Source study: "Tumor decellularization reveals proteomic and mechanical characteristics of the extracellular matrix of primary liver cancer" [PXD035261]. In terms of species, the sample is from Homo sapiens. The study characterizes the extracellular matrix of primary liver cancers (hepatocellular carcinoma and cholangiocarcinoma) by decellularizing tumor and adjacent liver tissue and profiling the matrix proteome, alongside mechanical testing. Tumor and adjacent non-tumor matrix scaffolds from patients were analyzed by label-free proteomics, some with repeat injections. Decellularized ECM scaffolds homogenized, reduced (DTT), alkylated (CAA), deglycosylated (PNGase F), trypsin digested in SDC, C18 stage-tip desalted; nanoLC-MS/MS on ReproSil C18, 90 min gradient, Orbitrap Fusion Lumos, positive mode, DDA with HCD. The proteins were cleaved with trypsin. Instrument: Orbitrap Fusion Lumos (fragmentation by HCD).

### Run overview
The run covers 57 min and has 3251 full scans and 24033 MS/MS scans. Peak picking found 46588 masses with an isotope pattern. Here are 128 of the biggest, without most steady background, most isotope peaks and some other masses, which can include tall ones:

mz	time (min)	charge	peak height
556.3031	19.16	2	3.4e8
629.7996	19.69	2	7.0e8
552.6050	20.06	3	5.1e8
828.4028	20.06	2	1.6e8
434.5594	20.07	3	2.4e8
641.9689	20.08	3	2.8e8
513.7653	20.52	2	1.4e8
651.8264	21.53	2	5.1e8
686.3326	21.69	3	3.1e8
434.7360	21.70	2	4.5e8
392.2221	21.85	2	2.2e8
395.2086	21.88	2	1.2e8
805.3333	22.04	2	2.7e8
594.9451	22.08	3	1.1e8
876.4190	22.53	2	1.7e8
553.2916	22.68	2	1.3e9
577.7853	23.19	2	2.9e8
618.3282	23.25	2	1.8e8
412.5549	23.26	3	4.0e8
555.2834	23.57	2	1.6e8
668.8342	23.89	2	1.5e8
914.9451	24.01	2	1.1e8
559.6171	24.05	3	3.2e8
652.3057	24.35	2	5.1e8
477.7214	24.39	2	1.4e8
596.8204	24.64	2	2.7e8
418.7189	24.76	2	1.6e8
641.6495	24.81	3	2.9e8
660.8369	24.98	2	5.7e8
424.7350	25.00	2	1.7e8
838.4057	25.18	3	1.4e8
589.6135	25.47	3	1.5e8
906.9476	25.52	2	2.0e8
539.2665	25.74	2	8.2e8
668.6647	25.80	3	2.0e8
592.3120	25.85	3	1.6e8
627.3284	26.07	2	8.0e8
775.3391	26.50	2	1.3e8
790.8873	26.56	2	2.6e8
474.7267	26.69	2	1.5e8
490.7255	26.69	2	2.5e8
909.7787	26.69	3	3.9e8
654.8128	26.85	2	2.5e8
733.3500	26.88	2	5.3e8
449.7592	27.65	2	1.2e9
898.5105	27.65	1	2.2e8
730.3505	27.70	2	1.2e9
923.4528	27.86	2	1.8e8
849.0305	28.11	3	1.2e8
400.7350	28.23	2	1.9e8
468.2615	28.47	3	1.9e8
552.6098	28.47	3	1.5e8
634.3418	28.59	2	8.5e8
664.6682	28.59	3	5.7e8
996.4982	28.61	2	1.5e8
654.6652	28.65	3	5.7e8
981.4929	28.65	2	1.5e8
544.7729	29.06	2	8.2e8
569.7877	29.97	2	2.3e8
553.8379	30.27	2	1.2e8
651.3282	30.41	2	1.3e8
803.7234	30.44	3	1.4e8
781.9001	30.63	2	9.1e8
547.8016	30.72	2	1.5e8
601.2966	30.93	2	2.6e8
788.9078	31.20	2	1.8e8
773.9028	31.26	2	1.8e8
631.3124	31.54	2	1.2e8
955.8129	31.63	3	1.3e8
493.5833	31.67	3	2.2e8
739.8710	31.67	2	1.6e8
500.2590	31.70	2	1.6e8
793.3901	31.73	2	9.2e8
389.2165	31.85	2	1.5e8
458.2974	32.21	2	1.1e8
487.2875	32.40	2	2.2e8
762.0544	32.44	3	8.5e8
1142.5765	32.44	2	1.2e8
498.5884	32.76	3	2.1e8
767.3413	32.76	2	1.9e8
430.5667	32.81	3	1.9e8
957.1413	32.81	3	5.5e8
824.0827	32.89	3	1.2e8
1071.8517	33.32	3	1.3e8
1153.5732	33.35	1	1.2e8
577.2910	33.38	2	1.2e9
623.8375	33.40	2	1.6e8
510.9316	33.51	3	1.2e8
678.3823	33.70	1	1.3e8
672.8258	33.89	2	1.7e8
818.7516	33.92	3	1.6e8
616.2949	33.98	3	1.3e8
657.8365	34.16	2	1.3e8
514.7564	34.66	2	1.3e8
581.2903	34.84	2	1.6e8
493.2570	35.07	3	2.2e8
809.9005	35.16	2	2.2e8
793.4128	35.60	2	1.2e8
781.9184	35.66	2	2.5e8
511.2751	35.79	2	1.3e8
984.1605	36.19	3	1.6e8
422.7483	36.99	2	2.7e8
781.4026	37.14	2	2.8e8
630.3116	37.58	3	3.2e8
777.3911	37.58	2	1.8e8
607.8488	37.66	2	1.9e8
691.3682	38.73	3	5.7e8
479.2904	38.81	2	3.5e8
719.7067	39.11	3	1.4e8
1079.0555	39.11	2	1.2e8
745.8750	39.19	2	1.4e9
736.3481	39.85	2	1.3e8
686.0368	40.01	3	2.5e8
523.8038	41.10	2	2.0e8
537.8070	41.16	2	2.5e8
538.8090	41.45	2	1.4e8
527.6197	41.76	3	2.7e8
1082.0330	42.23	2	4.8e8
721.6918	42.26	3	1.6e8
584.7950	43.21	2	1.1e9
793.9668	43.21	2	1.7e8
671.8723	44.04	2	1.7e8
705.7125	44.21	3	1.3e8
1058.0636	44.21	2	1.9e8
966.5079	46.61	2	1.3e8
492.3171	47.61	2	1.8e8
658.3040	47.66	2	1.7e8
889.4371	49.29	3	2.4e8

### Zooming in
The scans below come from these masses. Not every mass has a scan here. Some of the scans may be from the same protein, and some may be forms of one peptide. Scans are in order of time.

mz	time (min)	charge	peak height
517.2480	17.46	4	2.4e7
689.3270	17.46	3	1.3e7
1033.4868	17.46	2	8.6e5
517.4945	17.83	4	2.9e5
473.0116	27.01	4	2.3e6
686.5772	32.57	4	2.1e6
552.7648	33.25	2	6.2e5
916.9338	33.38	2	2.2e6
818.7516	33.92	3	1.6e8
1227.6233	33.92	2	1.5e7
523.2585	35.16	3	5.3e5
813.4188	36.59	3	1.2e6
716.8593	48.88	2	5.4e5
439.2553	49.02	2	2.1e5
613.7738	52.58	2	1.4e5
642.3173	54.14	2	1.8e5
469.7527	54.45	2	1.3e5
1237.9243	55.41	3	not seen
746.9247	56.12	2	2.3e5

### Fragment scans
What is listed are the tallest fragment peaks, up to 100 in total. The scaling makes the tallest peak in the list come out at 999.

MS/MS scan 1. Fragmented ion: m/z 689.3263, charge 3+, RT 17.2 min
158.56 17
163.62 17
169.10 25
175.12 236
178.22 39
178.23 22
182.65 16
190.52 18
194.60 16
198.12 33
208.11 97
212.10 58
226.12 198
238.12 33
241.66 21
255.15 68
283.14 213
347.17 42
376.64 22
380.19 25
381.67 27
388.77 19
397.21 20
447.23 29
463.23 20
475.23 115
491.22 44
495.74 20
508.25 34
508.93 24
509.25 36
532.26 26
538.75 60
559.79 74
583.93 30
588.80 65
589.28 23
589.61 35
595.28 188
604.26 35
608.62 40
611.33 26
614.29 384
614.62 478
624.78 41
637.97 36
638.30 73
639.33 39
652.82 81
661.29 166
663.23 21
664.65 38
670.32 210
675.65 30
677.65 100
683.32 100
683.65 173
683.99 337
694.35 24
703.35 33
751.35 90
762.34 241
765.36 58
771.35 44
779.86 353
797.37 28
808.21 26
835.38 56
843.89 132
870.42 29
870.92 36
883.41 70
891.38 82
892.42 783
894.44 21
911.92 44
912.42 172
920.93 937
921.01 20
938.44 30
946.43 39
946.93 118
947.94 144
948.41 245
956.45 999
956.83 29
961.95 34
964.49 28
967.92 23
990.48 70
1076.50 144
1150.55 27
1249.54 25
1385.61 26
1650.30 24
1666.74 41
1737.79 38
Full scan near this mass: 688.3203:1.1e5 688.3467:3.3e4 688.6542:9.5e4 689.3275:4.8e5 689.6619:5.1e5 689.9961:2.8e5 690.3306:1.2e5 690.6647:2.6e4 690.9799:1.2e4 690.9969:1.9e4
Putative peptide: GPAGPQGPRGDKGETGEQGDR
Posterior probability: 0.99
Next best: none in contention
Matched peaks: {"int(PA)": 169.10, "y1": 175.12, "a3": 198.12, "b3-H2O": 208.11, "b3": 226.12, "y4^2+": 238.12, "a4": 255.15, "b4": 283.14, "y3": 347.17, "b5": 380.19, "y7^2+": 381.67, "y4": 475.23, "b6-NH3": 491.22, "b11^2+": 495.74, "b6": 508.25, "y10^2+": 538.75, "b12^2+": 559.79, "y5": 604.26, "int(PRGDKG)": 611.33, "y18^3+": 614.29, "y18^3+ 13C": 614.62, "y12^2+": 624.78, "y19^3+": 637.97, "y19^3+ 13C": 638.30, "b14^2+": 652.82, "y6": 661.29, "y20^3+": 670.32, "prec-H2O^3+": 683.32, "prec-NH3^3+": 683.65, "prec-NH3^3+ 13C": 683.99, "b15-H2O^2+": 694.35, "b15^2+": 703.35, "y14^2+": 751.35, "y7": 762.34, "y15-NH3^2+": 771.35, "y15^2+": 779.86, "y16-NH3^2+": 835.38, "y16^2+": 843.89, "y17-H2O^2+": 883.41, "y8": 891.38, "y17^2+": 892.42, "y18-H2O^2+": 911.92, "y18-NH3^2+": 912.42, "y18^2+": 920.93, "b20^2+": 946.43, "y19-NH3^2+": 947.94, "y9": 948.41, "y19^2+": 956.45, "b11": 990.48, "y10": 1076.50}

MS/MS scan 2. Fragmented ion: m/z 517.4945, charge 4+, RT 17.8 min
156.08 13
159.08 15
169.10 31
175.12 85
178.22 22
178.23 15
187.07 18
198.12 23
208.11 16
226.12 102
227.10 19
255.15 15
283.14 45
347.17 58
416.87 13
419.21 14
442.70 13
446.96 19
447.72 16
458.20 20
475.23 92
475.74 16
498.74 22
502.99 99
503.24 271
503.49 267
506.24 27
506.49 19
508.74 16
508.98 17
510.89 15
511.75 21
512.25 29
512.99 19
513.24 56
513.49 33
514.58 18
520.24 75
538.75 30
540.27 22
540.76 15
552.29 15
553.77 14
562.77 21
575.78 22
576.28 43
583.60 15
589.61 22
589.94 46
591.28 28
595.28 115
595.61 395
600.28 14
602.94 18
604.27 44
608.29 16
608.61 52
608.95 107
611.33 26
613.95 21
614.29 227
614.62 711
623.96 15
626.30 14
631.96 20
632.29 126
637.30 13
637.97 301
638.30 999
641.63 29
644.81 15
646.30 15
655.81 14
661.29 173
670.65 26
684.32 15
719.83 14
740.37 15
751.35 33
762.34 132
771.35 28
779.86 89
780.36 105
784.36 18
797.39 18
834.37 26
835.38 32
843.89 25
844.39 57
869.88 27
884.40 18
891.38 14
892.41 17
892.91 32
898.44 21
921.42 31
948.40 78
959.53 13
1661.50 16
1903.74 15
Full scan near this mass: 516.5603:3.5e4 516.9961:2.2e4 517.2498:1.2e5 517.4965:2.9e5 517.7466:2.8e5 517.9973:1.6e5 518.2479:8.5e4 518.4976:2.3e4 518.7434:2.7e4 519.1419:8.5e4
Compared with scan 1, the neutral mass is about 0.99 Da heavier. Recurring here: scan 1's y5, y6, y7, y8, y9, y10^2+, y14^2+ and y15^2+. Shifted by that mass, divided by the ion's charge: that scan's y16^2+ to 844.39, y17^2+ to 892.91, y18^2+ to 921.42, y18^3+ to 614.62, y19^3+ to 638.30.
Putative peptide: GPAGPQ(+0.98)GPRGDKGETGEQGDR
Posterior probability: 0.95
Next best: none in contention
Matched peaks: {"int(TG)": 159.08, "int(PA)": 169.10, "y1": 175.12, "int(Q(+0.98)G)": 187.07, "a3": 198.12, "b3-H2O": 208.11, "b3": 226.12, "int(PQ(+0.98))": 227.10, "a4": 255.15, "b4": 283.14, "y3": 347.17, "y4-NH3": 458.20, "y4": 475.23, "y20^4+": 503.24, "y20^4+ 13C": 503.49, "prec-H2O^4+": 512.99, "prec-NH3^4+": 513.24, "prec-NH3^4+ 13C": 513.49, "y15^3+": 520.24, "y10^2+": 538.75, "y17^3+": 595.61, "y5": 604.27, "int(PRGDKG)": 611.33, "y18^3+": 614.62, "y19^3+": 638.30, "y6": 661.29, "y20^3+": 670.65, "y14^2+": 751.35, "y7": 762.34, "y15-NH3^2+": 771.35, "y15^2+": 779.86, "y15^2+ 13C": 780.36, "y16-H2O^2+": 835.38, "y16^2+": 844.39, "y17-NH3^2+": 884.40, "y8": 891.38, "y17^2+": 892.91, "y18^2+": 921.42, "y9": 948.40}

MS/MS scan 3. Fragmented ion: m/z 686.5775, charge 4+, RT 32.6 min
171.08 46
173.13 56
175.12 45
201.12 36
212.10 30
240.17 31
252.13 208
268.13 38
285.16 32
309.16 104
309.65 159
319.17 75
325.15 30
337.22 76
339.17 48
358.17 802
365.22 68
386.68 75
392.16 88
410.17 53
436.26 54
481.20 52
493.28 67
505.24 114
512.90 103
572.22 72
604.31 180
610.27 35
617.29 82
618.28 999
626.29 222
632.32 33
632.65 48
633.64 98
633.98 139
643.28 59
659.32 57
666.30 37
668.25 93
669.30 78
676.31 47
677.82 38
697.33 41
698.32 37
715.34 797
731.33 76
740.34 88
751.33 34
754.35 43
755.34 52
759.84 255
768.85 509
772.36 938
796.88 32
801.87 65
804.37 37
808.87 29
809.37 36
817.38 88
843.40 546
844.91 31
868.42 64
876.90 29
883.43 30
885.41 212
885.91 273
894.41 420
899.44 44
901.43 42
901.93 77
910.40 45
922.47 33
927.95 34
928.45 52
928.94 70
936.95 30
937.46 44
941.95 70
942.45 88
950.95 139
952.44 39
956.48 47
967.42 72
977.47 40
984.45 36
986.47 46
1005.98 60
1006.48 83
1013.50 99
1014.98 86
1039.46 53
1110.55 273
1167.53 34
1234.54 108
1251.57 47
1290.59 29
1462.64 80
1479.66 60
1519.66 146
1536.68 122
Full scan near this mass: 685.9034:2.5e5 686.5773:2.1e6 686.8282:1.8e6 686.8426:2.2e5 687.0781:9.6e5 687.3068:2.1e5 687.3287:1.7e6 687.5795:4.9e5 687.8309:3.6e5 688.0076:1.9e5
Putative peptide: QGPSGASGERGPP(+15.99)GPMGPPGLAGPP(+15.99)GESGR
Posterior probability: 0.35
Next best: none of these [0.65]
Matched peaks: {"int(P(+15.99)G)": 171.08, "y1": 175.12, "int(GPP)": 252.13, "int(GPP(+15.99))": 268.13, "int(GPPG)": 309.16, "y6^2+": 309.65, "y3": 319.17, "int(GPP(+15.99)G)": 325.15, "int(AGPP(+15.99))": 339.17, "y7^2+": 358.17, "int(PPGL)": 365.22, "y8^2+": 386.68, "b5-NH3": 410.17, "int(PPGLA)": 436.26, "b6-NH3": 481.20, "int(PPGLAG)": 493.28, "y5": 505.24, "y13^2+": 604.31, "b14-H2O^2+": 617.29, "y6": 618.28, "b14^2+": 626.29, "b15-NH3^2+": 666.30, "y7-H2O": 697.33, "y7-NH3": 698.32, "y7": 715.34, "b16-H2O^2+": 731.33, "b16^2+": 740.34, "y8-H2O": 754.35, "b17-H2O^2+": 759.84, "b17^2+": 768.85, "y8": 772.36, "b18-NH3^2+": 808.87, "b18-NH3^2+ 13C": 809.37, "b18^2+": 817.38, "y9": 843.40, "b20-H2O^2+": 885.41, "b20-NH3^2+": 885.91, "b20^2+": 894.41, "b10-NH3": 910.40, "b21-H2O^2+": 941.95, "b21-NH3^2+": 942.45, "b21^2+": 950.95, "y10": 956.48, "b11-NH3": 967.42, "b22-H2O^2+": 977.47, "b11": 984.45, "b22^2+": 986.47, "b23-H2O^2+": 1005.98, "b23-NH3^2+": 1006.48, "y11": 1013.50, "b23^2+": 1014.98, "y12": 1110.55, "b14-NH3": 1234.54, "b14": 1251.57, "b16-NH3": 1462.64, "b16": 1479.66, "b17-NH3": 1519.66, "b17": 1536.68}

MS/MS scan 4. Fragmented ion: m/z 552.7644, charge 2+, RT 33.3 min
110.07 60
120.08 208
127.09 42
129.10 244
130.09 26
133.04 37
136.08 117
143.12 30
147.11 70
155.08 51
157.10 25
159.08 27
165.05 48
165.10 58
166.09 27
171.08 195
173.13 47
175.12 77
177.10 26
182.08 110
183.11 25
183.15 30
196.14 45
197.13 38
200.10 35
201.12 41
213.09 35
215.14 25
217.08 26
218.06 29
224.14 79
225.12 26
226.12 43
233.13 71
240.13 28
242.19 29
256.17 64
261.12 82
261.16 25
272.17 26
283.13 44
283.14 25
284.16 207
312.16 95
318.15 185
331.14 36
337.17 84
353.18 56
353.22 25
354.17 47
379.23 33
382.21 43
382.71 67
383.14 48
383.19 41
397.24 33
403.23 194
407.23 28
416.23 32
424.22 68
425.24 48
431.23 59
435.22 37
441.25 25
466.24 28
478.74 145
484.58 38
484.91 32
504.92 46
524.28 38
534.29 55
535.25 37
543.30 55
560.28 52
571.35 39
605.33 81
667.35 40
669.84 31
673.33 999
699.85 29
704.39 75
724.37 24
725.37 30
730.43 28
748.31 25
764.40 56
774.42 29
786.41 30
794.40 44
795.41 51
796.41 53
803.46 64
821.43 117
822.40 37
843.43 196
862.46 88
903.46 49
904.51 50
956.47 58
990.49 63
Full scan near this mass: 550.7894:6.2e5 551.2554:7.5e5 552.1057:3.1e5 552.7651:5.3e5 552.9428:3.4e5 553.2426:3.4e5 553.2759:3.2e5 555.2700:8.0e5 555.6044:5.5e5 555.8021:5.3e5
Putative peptide: LPQPEEGATY
Posterior probability: 0.40
Next best: none of these [0.60]
Matched peaks: {"immonium Y": 136.08, "y1": 182.08, "a2": 183.15, "y2": 283.13, "y3": 354.17, "y7-H2O": 748.31, "a8": 794.40, "b8": 822.40}

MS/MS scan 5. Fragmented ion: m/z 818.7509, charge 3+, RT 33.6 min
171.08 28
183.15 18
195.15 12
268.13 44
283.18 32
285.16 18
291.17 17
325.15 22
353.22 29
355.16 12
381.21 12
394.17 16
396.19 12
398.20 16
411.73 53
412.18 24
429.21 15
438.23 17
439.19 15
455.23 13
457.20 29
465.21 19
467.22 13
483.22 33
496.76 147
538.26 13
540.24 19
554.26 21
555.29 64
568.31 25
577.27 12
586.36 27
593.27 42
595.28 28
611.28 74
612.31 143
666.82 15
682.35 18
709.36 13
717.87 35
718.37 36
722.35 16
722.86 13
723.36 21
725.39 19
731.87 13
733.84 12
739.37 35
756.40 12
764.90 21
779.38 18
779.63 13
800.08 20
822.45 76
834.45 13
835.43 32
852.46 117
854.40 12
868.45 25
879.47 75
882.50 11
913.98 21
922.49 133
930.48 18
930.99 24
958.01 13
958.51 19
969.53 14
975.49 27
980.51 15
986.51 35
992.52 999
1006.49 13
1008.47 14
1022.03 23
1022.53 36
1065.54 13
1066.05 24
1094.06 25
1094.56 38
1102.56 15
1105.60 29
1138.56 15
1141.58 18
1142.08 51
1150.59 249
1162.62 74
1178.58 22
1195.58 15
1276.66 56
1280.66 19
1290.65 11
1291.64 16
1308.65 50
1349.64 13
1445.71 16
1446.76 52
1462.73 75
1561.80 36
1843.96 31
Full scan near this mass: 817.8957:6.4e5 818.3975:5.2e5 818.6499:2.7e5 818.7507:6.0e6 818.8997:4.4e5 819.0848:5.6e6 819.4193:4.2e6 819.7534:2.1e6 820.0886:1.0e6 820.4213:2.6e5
Putative peptide: GPP(+15.99)GSAGAPGKDGLNGLP(+15.99)GPIGP(+15.99)P(+15.99)GPR
Posterior probability: 0.35
Next best: GPP(+15.99)GSAGAPGKDGLNGLP(+15.99)GPIGPP(+15.99)GP(+15.99)R [0.35]; none of these [0.30]
Matched peaks (first sequence): {"int(P(+15.99)G)": 171.08, "b3": 268.13, "int(PGK)": 283.18, "int(GLN)": 285.16, "b4": 325.15, "int(PP(+15.99)GS)": 355.16, "int(LP(+15.99)GP)": 381.21, "b5-H2O": 394.17, "int(PGKD)": 398.20, "y8^2+": 411.73, "b5": 412.18, "int(P(+15.99)GPIG)": 438.23, "a6": 455.23, "int(P(+15.99)GSAGA)": 457.20, "b6-H2O": 465.21, "b6": 483.22, "y10^2+": 496.76, "y5-NH3": 538.26, "b7": 540.24, "y5": 555.29, "int(PGKDGL)": 568.31, "b8-H2O": 593.27, "y6-NH3": 595.28, "b8": 611.28, "y6": 612.31, "b16-NH3^2+": 666.82, "b17-H2O^2+": 722.86, "b17-NH3^2+": 723.36, "y7": 725.39, "b17^2+": 731.87, "y8": 822.45, "y9": 879.47, "y19-NH3^2+": 913.98, "y19^2+": 922.49, "y20^2+": 958.01, "y20^2+ 13C": 958.51, "y10-NH3": 975.49, "y21^2+": 986.51, "y10": 992.52, "b12": 1008.47, "y22^2+": 1022.03, "y22^2+ 13C": 1022.53, "y23^2+": 1065.54, "y23^2+ 13C": 1066.05, "y24^2+": 1094.06, "y24^2+ 13C": 1094.56, "y11": 1105.60, "y25-H2O^2+": 1141.58, "y25-NH3^2+": 1142.08, "y25^2+": 1150.59, "y12": 1162.62, "b14": 1178.58, "y13": 1276.66, "b16": 1349.64, "b17-NH3": 1445.71, "y15": 1446.76, "b17": 1462.73, "y16": 1561.80, "y19": 1843.96}

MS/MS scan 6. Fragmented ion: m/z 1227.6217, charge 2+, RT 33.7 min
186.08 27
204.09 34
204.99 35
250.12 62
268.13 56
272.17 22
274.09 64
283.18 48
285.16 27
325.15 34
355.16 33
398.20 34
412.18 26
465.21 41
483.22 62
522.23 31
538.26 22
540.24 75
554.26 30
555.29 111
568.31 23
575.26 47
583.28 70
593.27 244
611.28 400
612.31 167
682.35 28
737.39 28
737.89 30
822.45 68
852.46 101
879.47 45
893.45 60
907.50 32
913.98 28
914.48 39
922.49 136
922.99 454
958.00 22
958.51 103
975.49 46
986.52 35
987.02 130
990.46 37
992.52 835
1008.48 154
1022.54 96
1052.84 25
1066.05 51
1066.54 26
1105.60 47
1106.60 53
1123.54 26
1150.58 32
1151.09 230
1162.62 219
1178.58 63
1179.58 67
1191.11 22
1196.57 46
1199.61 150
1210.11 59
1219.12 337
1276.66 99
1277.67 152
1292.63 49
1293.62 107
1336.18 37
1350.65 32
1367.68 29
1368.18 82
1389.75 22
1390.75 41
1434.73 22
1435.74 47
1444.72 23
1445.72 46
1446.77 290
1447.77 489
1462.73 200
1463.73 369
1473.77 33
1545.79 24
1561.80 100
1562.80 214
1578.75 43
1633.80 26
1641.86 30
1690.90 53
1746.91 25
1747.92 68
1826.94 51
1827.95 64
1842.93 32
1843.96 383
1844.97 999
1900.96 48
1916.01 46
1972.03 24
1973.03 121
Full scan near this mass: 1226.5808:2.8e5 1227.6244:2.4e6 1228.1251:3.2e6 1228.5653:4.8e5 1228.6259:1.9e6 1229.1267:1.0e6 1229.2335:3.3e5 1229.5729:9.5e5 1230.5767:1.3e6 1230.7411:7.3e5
Putative peptide: GPP(+15.99)GSAGAPGKDGLNGLP(+15.99)GPIGP(+15.99)P(+15.99)GPR
Posterior probability: 0.65
Next best: GPP(+15.99)GSAGAPGKDGLNGLP(+15.99)GPIGPP(+15.99)GP(+15.99)R [0.10]; none of these [0.25]
Matched peaks (first sequence): {"b3-H2O": 250.12, "b3": 268.13, "y2": 272.17, "int(PGK)": 283.18, "int(GLN)": 285.16, "b4": 325.15, "int(PP(+15.99)GS)": 355.16, "int(PGKD)": 398.20, "b5": 412.18, "b6-H2O": 465.21, "b6": 483.22, "b7-H2O": 522.23, "y5-NH3": 538.26, "b7": 540.24, "y5": 555.29, "int(PGKDGL)": 568.31, "a8": 583.28, "b8-H2O": 593.27, "b8": 611.28, "y6": 612.31, "y8": 822.45, "y9": 879.47, "b11": 893.45, "y19-NH3^2+": 913.98, "y19-NH3^2+ 13C": 914.48, "y19^2+": 922.49, "y20^2+": 958.00, "y10-NH3": 975.49, "y21^2+": 986.52, "b12-H2O": 990.46, "y10": 992.52, "b12": 1008.48, "y11": 1105.60, "y11 13C": 1106.60, "y25^2+": 1150.58, "y12": 1162.62, "b14": 1178.58, "b14 13C": 1179.58, "prec-NH3^2+": 1219.12, "y13": 1276.66, "y13 13C": 1277.67, "b15": 1292.63, "y14": 1389.75, "a17": 1434.73, "b17-H2O": 1444.72, "y15": 1446.77, "y15 13C": 1447.77, "b17": 1462.73, "y16": 1561.80, "y18": 1746.91, "y19-NH3": 1826.94, "y19-NH3 13C": 1827.95, "b21": 1842.93, "y19": 1843.96, "y21": 1972.03}

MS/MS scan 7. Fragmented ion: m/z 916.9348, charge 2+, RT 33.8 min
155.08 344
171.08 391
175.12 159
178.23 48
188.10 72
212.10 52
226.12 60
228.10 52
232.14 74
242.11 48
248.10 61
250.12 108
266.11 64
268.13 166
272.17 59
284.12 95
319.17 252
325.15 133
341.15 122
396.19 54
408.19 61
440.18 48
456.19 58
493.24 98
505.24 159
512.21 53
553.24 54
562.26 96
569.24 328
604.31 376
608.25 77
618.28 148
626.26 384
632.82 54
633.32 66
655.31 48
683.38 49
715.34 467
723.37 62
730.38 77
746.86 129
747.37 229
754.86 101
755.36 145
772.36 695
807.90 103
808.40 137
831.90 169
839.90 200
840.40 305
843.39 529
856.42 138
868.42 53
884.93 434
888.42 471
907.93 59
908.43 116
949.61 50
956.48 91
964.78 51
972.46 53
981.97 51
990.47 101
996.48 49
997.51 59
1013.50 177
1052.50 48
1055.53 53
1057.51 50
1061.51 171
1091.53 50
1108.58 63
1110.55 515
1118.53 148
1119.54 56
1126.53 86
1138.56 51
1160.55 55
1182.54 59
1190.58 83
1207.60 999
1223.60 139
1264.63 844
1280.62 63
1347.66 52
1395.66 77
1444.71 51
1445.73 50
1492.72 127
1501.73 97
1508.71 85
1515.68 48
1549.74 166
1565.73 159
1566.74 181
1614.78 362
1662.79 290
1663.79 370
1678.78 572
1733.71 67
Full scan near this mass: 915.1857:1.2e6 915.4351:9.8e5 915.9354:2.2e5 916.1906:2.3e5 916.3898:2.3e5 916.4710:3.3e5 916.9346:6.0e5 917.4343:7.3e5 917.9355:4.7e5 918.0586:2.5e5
Putative peptide: GP(+15.99)P(+15.99)GPMGPPGLAGPP(+15.99)GESGR
Posterior probability: 0.60
Next best: GPP(+15.99)GP(+15.99)MGPPGLAGPP(+15.99)GESGR [0.10]; none of these [0.30]
Matched peaks (first sequence): {"int(GP)": 155.08, "b2": 171.08, "y1": 175.12, "int(AGP)": 226.12, "y2": 232.14, "b3-H2O": 266.11, "int(P(+15.99)GP)": 268.13, "b3": 284.12, "y3": 319.17, "int(GPP(+15.99)G)": 325.15, "b4": 341.15, "int(P(+15.99)GPMG)": 456.19, "y5": 505.24, "int(P(+15.99)P(+15.99)GPM)": 512.21, "int(P(+15.99)GPMGP)": 553.24, "b6": 569.24, "y13^2+": 604.31, "b7-H2O": 608.25, "y6": 618.28, "b7": 626.26, "y14^2+": 632.82, "y14^2+ 13C": 633.32, "y7": 715.34, "y16^2+": 746.86, "y16^2+ 13C": 747.37, "y8": 772.36, "y18^2+": 831.90, "y9": 843.39, "y19^2+": 888.42, "prec-H2O^2+": 907.93, "prec-H2O^2+ 13C": 908.43, "y10": 956.48, "b11-H2O": 972.46, "b11": 990.47, "y11-NH3": 996.48, "y11": 1013.50, "b12": 1061.51, "y12": 1110.55, "b13": 1118.53, "y13-NH3": 1190.58, "y13": 1207.60, "y14": 1264.63, "y15": 1395.66, "y16": 1492.72, "y17": 1549.74, "y18": 1662.79, "y18 13C": 1663.79}

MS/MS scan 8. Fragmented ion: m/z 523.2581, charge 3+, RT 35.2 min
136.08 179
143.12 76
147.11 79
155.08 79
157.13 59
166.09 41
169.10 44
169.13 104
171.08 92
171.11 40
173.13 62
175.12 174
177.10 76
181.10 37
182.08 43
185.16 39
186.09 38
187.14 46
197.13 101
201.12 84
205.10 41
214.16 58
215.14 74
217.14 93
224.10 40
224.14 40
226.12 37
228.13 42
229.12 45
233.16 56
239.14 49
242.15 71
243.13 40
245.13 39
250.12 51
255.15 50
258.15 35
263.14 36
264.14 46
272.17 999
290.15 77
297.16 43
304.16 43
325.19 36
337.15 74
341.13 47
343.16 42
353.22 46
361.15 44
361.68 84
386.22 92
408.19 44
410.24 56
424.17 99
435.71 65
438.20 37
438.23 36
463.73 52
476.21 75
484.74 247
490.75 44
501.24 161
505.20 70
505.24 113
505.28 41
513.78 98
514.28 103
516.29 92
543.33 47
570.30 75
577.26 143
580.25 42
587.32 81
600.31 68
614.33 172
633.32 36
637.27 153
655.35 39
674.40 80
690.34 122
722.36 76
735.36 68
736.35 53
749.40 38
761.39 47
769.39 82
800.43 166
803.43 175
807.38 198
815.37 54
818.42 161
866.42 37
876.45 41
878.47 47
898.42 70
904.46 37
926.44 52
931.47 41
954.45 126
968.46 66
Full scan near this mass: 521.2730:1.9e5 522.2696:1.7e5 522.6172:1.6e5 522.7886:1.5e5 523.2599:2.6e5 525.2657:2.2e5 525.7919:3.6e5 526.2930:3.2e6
Putative peptide: ANEHQGIGFLNDPR
Posterior probability: 0.99
Next best: none in contention
Matched peaks: {"y1": 175.12, "b2": 186.09, "int(GIG)": 228.13, "y2-NH3": 255.15, "y2": 272.17, "int(LND)": 343.16, "y4": 501.24, "b5": 580.25, "y5": 614.33, "b6": 637.27, "b8": 807.38, "y7": 818.42, "b9": 954.45}

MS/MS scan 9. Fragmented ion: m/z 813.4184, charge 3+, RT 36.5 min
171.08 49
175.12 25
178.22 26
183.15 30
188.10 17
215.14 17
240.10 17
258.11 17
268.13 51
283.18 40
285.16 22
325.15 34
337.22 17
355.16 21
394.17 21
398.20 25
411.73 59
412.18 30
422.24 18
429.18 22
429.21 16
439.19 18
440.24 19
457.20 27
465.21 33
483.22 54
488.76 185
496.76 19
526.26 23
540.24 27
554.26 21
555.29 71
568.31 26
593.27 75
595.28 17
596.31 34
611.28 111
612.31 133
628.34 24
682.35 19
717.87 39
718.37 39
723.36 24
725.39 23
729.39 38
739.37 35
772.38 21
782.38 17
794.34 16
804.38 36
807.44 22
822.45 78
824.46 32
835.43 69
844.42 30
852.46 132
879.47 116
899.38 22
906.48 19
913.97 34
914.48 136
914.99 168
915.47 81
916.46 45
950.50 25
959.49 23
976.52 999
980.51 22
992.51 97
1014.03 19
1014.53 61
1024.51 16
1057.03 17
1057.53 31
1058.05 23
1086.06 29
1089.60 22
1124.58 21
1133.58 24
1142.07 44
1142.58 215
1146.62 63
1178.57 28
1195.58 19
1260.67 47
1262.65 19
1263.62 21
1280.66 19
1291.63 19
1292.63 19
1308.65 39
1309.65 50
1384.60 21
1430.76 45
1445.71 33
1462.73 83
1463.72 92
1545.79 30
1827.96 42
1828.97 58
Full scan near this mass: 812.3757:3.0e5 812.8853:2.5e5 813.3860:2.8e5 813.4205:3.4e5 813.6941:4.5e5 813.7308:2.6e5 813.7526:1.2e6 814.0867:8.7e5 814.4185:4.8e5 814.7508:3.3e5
Putative peptide: GPP(+15.99)GSAGAPGKDGLNGLPGPIGPP(+15.99)GP(+15.99)R
Posterior probability: 0.35
Next best: GPP(+15.99)GSAGAPGKDGLNGLPGPIGP(+15.99)P(+15.99)GPR [0.35]; none of these [0.30]
Matched peaks (first sequence): {"int(P(+15.99)G)": 171.08, "y1": 175.12, "int(P(+15.99)GS-H2O)": 240.10, "int(P(+15.99)GS)": 258.11, "b3": 268.13, "int(PGK)": 283.18, "int(GLN)": 285.16, "b4": 325.15, "int(PP(+15.99)GS)": 355.16, "b5-H2O": 394.17, "int(PGKD)": 398.20, "y8^2+": 411.73, "b5": 412.18, "int(PGPIG)": 422.24, "y9^2+": 440.24, "int(P(+15.99)GSAGA)": 457.20, "b6-H2O": 465.21, "b6": 483.22, "y10^2+": 488.76, "b7": 540.24, "y5": 555.29, "int(PGKDGL)": 568.31, "b8-H2O": 593.27, "y6-NH3": 595.28, "b8": 611.28, "y6": 612.31, "b17-NH3^2+": 723.36, "y7": 725.39, "y8": 822.45, "y9": 879.47, "b21^2+": 913.97, "y19^2+": 914.48, "y19^2+ 13C": 914.99, "y10-NH3": 959.49, "y10": 976.52, "y22^2+": 1014.03, "y24^2+": 1086.06, "y11": 1089.60, "y25-H2O^2+": 1133.58, "y25^2+": 1142.58, "y12": 1146.62, "b14": 1178.57, "y13": 1260.67, "y15": 1430.76, "b17-NH3": 1445.71, "b17": 1462.73, "b17 13C": 1463.72, "y16": 1545.79, "y19": 1827.96, "y19 13C": 1828.97}

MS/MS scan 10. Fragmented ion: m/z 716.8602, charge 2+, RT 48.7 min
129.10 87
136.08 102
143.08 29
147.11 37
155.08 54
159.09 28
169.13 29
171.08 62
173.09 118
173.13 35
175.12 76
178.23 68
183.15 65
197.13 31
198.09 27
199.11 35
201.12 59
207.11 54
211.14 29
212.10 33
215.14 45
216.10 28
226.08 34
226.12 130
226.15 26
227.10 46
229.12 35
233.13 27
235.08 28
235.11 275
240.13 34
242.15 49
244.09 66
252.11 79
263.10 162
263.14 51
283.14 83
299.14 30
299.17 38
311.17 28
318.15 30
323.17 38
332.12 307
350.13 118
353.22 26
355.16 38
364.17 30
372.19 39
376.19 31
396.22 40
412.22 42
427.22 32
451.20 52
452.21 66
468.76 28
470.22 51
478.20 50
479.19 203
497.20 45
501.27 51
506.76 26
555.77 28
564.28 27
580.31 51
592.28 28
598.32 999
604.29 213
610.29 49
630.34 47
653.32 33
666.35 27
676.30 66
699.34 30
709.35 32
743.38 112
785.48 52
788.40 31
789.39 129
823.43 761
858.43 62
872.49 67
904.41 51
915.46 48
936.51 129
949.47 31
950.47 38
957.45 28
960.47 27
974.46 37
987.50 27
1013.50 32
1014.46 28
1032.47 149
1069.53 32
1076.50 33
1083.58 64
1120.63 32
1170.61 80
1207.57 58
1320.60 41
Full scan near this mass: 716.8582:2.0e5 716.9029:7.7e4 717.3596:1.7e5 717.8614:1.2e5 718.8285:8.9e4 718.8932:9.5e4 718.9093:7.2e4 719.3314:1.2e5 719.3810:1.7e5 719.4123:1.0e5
Putative peptide: DFSFLPQPPQEK
Posterior probability: 0.99
Next best: none in contention
Matched peaks: {"y1-H2O": 129.10, "y1": 147.11, "int(LP-CO)": 183.15, "int(LP)": 211.14, "int(PQ)": 226.12, "a2": 235.11, "b2": 263.10, "int(PQP)": 323.17, "b3-H2O": 332.12, "b3": 350.13, "int(PQE)": 355.16, "y7^2+": 412.22, "int(PPQE)": 452.21, "y8^2+": 468.76, "b4-H2O": 479.19, "b4": 497.20, "y4": 501.27, "y5-H2O": 580.31, "b5-H2O": 592.28, "y5": 598.32, "b5": 610.29, "y6-NH3": 709.35, "y7": 823.43, "y8": 936.51, "y9": 1083.58, "y10": 1170.61}

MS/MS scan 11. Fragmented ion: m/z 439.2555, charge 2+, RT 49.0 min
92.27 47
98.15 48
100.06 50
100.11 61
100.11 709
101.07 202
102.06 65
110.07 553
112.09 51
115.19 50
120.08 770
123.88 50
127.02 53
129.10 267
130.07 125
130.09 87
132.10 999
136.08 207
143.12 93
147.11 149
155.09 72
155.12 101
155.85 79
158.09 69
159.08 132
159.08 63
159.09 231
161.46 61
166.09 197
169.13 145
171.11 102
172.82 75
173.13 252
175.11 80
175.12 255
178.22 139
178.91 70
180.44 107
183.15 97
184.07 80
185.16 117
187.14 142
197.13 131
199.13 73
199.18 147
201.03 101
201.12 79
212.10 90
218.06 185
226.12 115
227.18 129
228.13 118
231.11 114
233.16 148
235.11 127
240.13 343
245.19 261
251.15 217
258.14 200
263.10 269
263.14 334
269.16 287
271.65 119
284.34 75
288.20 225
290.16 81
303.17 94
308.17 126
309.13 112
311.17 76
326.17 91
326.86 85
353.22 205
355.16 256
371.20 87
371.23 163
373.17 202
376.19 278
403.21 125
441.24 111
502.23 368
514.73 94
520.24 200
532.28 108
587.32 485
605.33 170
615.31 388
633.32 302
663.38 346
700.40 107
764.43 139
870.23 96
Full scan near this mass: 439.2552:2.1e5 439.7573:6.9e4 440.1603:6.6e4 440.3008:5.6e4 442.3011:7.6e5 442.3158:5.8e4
Putative peptide: EKDFIIL
Posterior probability: 0.95
Next best: none in contention
Matched peaks: {"a1": 102.06, "immonium F": 120.08, "y1": 132.10, "y2-H2O": 227.18, "b2-H2O": 240.13, "y2": 245.19, "b2": 258.14, "b3-H2O": 355.16, "b3": 373.17, "int(DFI)": 376.19, "b4-H2O": 502.23, "b4": 520.24, "a5": 605.33, "b5-H2O": 615.31, "b5": 633.32}

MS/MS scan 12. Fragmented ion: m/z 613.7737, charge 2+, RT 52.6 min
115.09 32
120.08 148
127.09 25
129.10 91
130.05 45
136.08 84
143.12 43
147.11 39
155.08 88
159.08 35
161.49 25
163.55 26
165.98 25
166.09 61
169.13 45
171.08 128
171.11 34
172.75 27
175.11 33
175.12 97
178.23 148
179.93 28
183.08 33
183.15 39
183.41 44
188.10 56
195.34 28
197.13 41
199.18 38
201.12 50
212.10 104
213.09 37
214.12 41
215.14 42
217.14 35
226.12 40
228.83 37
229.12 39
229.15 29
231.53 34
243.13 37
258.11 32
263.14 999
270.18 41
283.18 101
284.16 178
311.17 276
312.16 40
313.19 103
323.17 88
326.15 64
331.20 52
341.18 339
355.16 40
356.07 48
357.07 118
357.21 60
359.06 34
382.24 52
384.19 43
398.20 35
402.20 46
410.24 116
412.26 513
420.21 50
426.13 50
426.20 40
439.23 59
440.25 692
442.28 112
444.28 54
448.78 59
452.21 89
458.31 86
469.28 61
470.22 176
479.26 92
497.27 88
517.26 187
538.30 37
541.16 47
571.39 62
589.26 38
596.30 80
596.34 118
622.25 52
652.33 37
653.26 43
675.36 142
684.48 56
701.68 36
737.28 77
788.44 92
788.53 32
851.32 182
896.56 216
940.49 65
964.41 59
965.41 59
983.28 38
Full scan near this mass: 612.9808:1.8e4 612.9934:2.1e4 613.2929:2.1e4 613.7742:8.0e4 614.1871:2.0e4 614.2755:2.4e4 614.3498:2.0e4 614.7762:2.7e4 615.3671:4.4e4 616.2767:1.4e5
Putative peptide: NPVDYM(+15.99)DLPF
Posterior probability: 0.99
Next best: none in contention
Matched peaks: {"immonium F": 120.08, "immonium Y": 136.08, "y1": 166.09, "b2": 212.10, "y2": 263.14, "a3": 283.18, "b3": 311.17, "int(PVD)": 312.16, "a4": 398.20, "int(DYM(+15.99))": 426.13, "b4": 426.20, "int(DYM(+15.99)D)": 541.16, "b5": 589.26, "int(PVDYM(+15.99))": 622.25, "int(PVDYM(+15.99)D)": 737.28, "b7": 851.32, "b8": 964.41, "b8 13C": 965.41}

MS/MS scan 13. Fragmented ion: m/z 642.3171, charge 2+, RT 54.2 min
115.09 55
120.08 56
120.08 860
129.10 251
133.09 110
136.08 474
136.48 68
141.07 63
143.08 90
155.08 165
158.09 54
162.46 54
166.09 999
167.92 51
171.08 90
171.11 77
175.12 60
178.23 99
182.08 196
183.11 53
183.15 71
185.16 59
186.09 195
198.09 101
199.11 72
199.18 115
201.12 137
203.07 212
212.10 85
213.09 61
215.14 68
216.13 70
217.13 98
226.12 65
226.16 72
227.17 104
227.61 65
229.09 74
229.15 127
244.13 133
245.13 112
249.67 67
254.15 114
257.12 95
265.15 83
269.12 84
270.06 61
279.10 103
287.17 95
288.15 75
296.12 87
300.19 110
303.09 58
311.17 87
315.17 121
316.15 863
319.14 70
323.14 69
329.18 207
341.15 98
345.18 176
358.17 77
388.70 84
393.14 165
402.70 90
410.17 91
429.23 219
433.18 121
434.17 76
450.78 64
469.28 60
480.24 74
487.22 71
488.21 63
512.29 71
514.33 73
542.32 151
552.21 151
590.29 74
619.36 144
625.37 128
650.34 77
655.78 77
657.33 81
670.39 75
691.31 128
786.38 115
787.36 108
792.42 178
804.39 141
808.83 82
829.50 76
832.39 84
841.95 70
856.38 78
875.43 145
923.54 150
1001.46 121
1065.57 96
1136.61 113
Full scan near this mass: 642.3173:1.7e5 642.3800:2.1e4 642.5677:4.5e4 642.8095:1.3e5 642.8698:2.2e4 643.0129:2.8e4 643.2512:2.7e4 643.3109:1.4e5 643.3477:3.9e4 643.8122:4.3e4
Putative peptide: ANATEFGLASGVF
Posterior probability: 0.99
Next best: none in contention
Matched peaks: {"immonium F": 120.08, "a2": 158.09, "y1": 166.09, "b2": 186.09, "int(SGV-H2O)": 226.12, "int(SGV)": 244.13, "b3": 257.12, "y2": 265.15, "int(ASGV)": 315.17, "int(GLAS)": 329.18, "b4-NH3": 341.15, "b4": 358.17, "y5": 480.24, "b5": 487.22, "y7": 650.34, "b7": 691.31, "b8-H2O": 786.38, "b8-NH3": 787.36, "b8": 804.39, "b9": 875.43, "b11-H2O": 1001.46}

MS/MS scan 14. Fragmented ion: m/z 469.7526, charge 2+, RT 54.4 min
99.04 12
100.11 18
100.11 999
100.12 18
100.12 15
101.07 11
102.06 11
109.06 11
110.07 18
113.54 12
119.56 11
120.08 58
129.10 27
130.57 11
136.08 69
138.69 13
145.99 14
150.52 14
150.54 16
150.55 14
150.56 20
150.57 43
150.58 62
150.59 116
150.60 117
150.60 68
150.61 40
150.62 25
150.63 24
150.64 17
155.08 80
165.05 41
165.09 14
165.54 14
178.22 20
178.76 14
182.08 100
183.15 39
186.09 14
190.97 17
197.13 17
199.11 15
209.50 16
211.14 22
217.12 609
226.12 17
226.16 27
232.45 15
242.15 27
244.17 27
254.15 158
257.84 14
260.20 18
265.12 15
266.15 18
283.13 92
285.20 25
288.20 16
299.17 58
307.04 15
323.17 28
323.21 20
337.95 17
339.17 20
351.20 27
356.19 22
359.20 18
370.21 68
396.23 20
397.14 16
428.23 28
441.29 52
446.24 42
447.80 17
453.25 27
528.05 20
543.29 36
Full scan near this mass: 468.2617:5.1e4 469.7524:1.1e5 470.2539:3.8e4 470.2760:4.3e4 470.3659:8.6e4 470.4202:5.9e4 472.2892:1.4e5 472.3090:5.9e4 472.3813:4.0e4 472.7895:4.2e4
Putative peptide: QGIFPITY
Posterior probability: 0.80
Next best: none of these [0.20]
Matched peaks: {"a1": 101.07, "immonium F": 120.08, "immonium Y": 136.08, "y1": 182.08, "b2": 186.09, "y2-H2O": 265.12, "y2": 283.13, "b3": 299.17, "b4-H2O": 428.23, "b4": 446.24, "b5": 543.29}

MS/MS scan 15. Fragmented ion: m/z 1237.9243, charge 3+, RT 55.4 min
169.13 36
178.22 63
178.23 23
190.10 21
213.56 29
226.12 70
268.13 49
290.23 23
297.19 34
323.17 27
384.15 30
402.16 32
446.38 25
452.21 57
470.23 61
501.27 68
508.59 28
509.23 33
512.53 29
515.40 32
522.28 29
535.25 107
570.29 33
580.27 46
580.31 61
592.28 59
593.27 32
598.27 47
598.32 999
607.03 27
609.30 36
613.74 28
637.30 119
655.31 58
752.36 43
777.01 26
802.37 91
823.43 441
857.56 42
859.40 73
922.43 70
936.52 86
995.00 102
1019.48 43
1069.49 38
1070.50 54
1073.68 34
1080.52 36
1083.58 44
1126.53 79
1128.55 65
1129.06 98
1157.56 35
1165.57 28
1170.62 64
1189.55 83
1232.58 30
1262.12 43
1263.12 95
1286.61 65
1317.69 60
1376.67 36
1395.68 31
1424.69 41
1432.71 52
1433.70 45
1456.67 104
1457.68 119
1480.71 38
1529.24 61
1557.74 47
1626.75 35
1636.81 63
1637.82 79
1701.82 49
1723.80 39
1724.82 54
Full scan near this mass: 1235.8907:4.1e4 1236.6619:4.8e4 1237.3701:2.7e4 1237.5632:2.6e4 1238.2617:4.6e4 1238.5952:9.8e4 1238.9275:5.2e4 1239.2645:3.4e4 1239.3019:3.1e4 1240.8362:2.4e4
Against scan 10, this peptide measures about 2279.05 Da heavier. Recurring here: scan 10's y4, y5, y7, y8, y9 and y10.
Putative peptide: TGDAGPVGPP(+15.99)GPP(+15.99)GPP(+15.99)GPP(+15.99)GPPSAGFDFSFLPQPPQEK
Posterior probability: 0.70
Next best: none of these [0.30]
Matched peaks: {"int(PQ)": 226.12, "int(GPP(+15.99))": 268.13, "int(PQP)": 323.17, "b5-H2O": 384.15, "b5": 402.16, "int(PPQE)": 452.21, "y4": 501.27, "int(PP(+15.99)GPP(+15.99)G)": 535.25, "y5-H2O": 580.31, "y5": 598.32, "b8-H2O": 637.30, "b8": 655.31, "b9": 752.36, "y7": 823.43, "b11": 922.43, "y8": 936.52, "y18^2+": 995.00, "b12": 1019.48, "y9": 1083.58, "y21^2+": 1128.55, "y10": 1170.62, "b14": 1189.55, "y24^2+": 1262.12, "b15": 1286.61, "y11": 1317.69, "y27^2+": 1395.68, "y12": 1432.71, "b17": 1456.67, "b17 13C": 1457.68, "y29^2+": 1480.71, "y30^2+": 1529.24, "y14": 1636.81, "y14 13C": 1637.82, "b20": 1723.80, "b20 13C": 1724.82}

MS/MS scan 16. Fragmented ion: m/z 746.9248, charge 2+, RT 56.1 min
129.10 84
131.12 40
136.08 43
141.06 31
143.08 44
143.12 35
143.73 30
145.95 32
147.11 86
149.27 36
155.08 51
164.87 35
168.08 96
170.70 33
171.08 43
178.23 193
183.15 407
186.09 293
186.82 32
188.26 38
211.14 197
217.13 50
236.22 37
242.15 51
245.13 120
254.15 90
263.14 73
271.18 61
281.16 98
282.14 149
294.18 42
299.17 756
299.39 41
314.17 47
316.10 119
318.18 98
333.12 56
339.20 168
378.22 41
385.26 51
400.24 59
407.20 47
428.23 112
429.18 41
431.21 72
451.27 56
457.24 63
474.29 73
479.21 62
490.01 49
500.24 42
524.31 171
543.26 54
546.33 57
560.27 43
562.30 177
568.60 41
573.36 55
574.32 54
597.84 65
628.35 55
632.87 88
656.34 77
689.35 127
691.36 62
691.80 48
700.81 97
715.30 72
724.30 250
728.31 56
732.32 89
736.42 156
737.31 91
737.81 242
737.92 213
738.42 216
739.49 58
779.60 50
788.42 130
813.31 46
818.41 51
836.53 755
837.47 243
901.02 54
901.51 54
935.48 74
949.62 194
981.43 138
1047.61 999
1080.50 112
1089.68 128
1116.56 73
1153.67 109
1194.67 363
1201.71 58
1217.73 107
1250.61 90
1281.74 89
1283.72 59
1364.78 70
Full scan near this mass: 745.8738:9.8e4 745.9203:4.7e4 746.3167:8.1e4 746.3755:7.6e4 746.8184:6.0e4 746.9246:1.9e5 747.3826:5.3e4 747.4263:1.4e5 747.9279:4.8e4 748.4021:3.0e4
Putative peptide: QGIFPITYVDVIK
Posterior probability: 0.99
Next best: none in contention
Matched peaks: {"y1-H2O": 129.10, "immonium Y": 136.08, "y1": 147.11, "b2-H2O": 168.08, "b2": 186.09, "a3": 271.18, "b3-H2O": 281.16, "b3-NH3": 282.14, "b3": 299.17, "int(VDV)": 314.17, "int(GIF)": 318.18, "b4-H2O": 428.23, "y4": 474.29, "int(TYVD)": 479.21, "y9^2+": 524.31, "y5": 573.36, "int(PITYV)": 574.32, "y10^2+": 597.84, "int(PITYVD)": 689.35, "y6": 736.42, "prec-H2O^2+": 737.92, "prec-H2O^2+ 13C": 738.42, "y7": 837.47, "y9": 1047.61, "b10-H2O": 1116.56, "y10": 1194.67, "y12": 1364.78}

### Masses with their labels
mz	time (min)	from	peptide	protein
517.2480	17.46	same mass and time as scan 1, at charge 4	GPAGPQGPRGDKGETGEQGDR	COL1A1
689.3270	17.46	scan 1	GPAGPQGPRGDKGETGEQGDR	COL1A1
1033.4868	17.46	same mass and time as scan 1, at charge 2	GPAGPQGPRGDKGETGEQGDR	COL1A1
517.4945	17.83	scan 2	GPAGPQ(+0.98)GPRGDKGETGEQGDR	COL1A1
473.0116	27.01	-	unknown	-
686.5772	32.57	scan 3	QGPSGASGERGPP(+15.99)GPMGPPGLAGPP(+15.99)GESGR (only a guess)	COL1A1, if the peptide is right
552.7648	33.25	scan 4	LPQPEEGATY (only a guess)	ALDH1L1 (or a close relative), if the peptide is right
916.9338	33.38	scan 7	GP(+15.99)P(+15.99)GPMGPPGLAGPP(+15.99)GESGR (uncertain)	COL1A1, if the peptide is right
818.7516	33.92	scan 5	GPP(+15.99)GSAGAPGKDGLNGLP(+15.99)GPIGP(+15.99)P(+15.99)GPR (only a guess)	COL1A1, if the peptide is right
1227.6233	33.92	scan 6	GPP(+15.99)GSAGAPGKDGLNGLP(+15.99)GPIGP(+15.99)P(+15.99)GPR (uncertain)	COL1A1, if the peptide is right
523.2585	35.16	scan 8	ANEHQGIGFLNDPR	UPF1
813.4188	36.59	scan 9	GPP(+15.99)GSAGAPGKDGLNGLPGPIGPP(+15.99)GP(+15.99)R (only a guess)	COL1A1, if the peptide is right
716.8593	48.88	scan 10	DFSFLPQPPQEK	COL1A1
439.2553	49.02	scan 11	EKDFIIL	UPF1
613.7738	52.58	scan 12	NPVDYM(+15.99)DLPF	SORBS1
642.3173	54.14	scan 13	ANATEFGLASGVF	ALDH1L1
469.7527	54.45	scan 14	QGIFPITY (uncertain)	SORBS1, if the peptide is right
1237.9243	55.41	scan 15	TGDAGPVGPP(+15.99)GPP(+15.99)GPP(+15.99)GPP(+15.99)GPPSAGFDFSFLPQPPQEK (uncertain)	COL1A1, if the peptide is right
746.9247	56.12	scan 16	QGIFPITYVDVIK	SORBS1

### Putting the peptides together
- Scans 1, 2 and 10: 2 peptides of Collagen alpha-1(I) chain (COL1A1, P02452). These scans cover residues 1085-1105 and 1197-1208 of its 1464 residues. Scans 3, 5, 6, 7, 9 and 15 may belong here too.
- Scans 8 and 11: 2 peptides of Regulator of nonsense transcripts 1 (UPF1, Q92900). These scans cover residues 844-850 and 855-868 of its 1129 residues.
- Scans 12 and 16: 2 peptides of Sorbin and SH3 domain-containing protein 1 (SORBS1, Q9BX66). These scans cover residues 915-927 and 933-942 of its 1292 residues. Scan 14 may belong here too.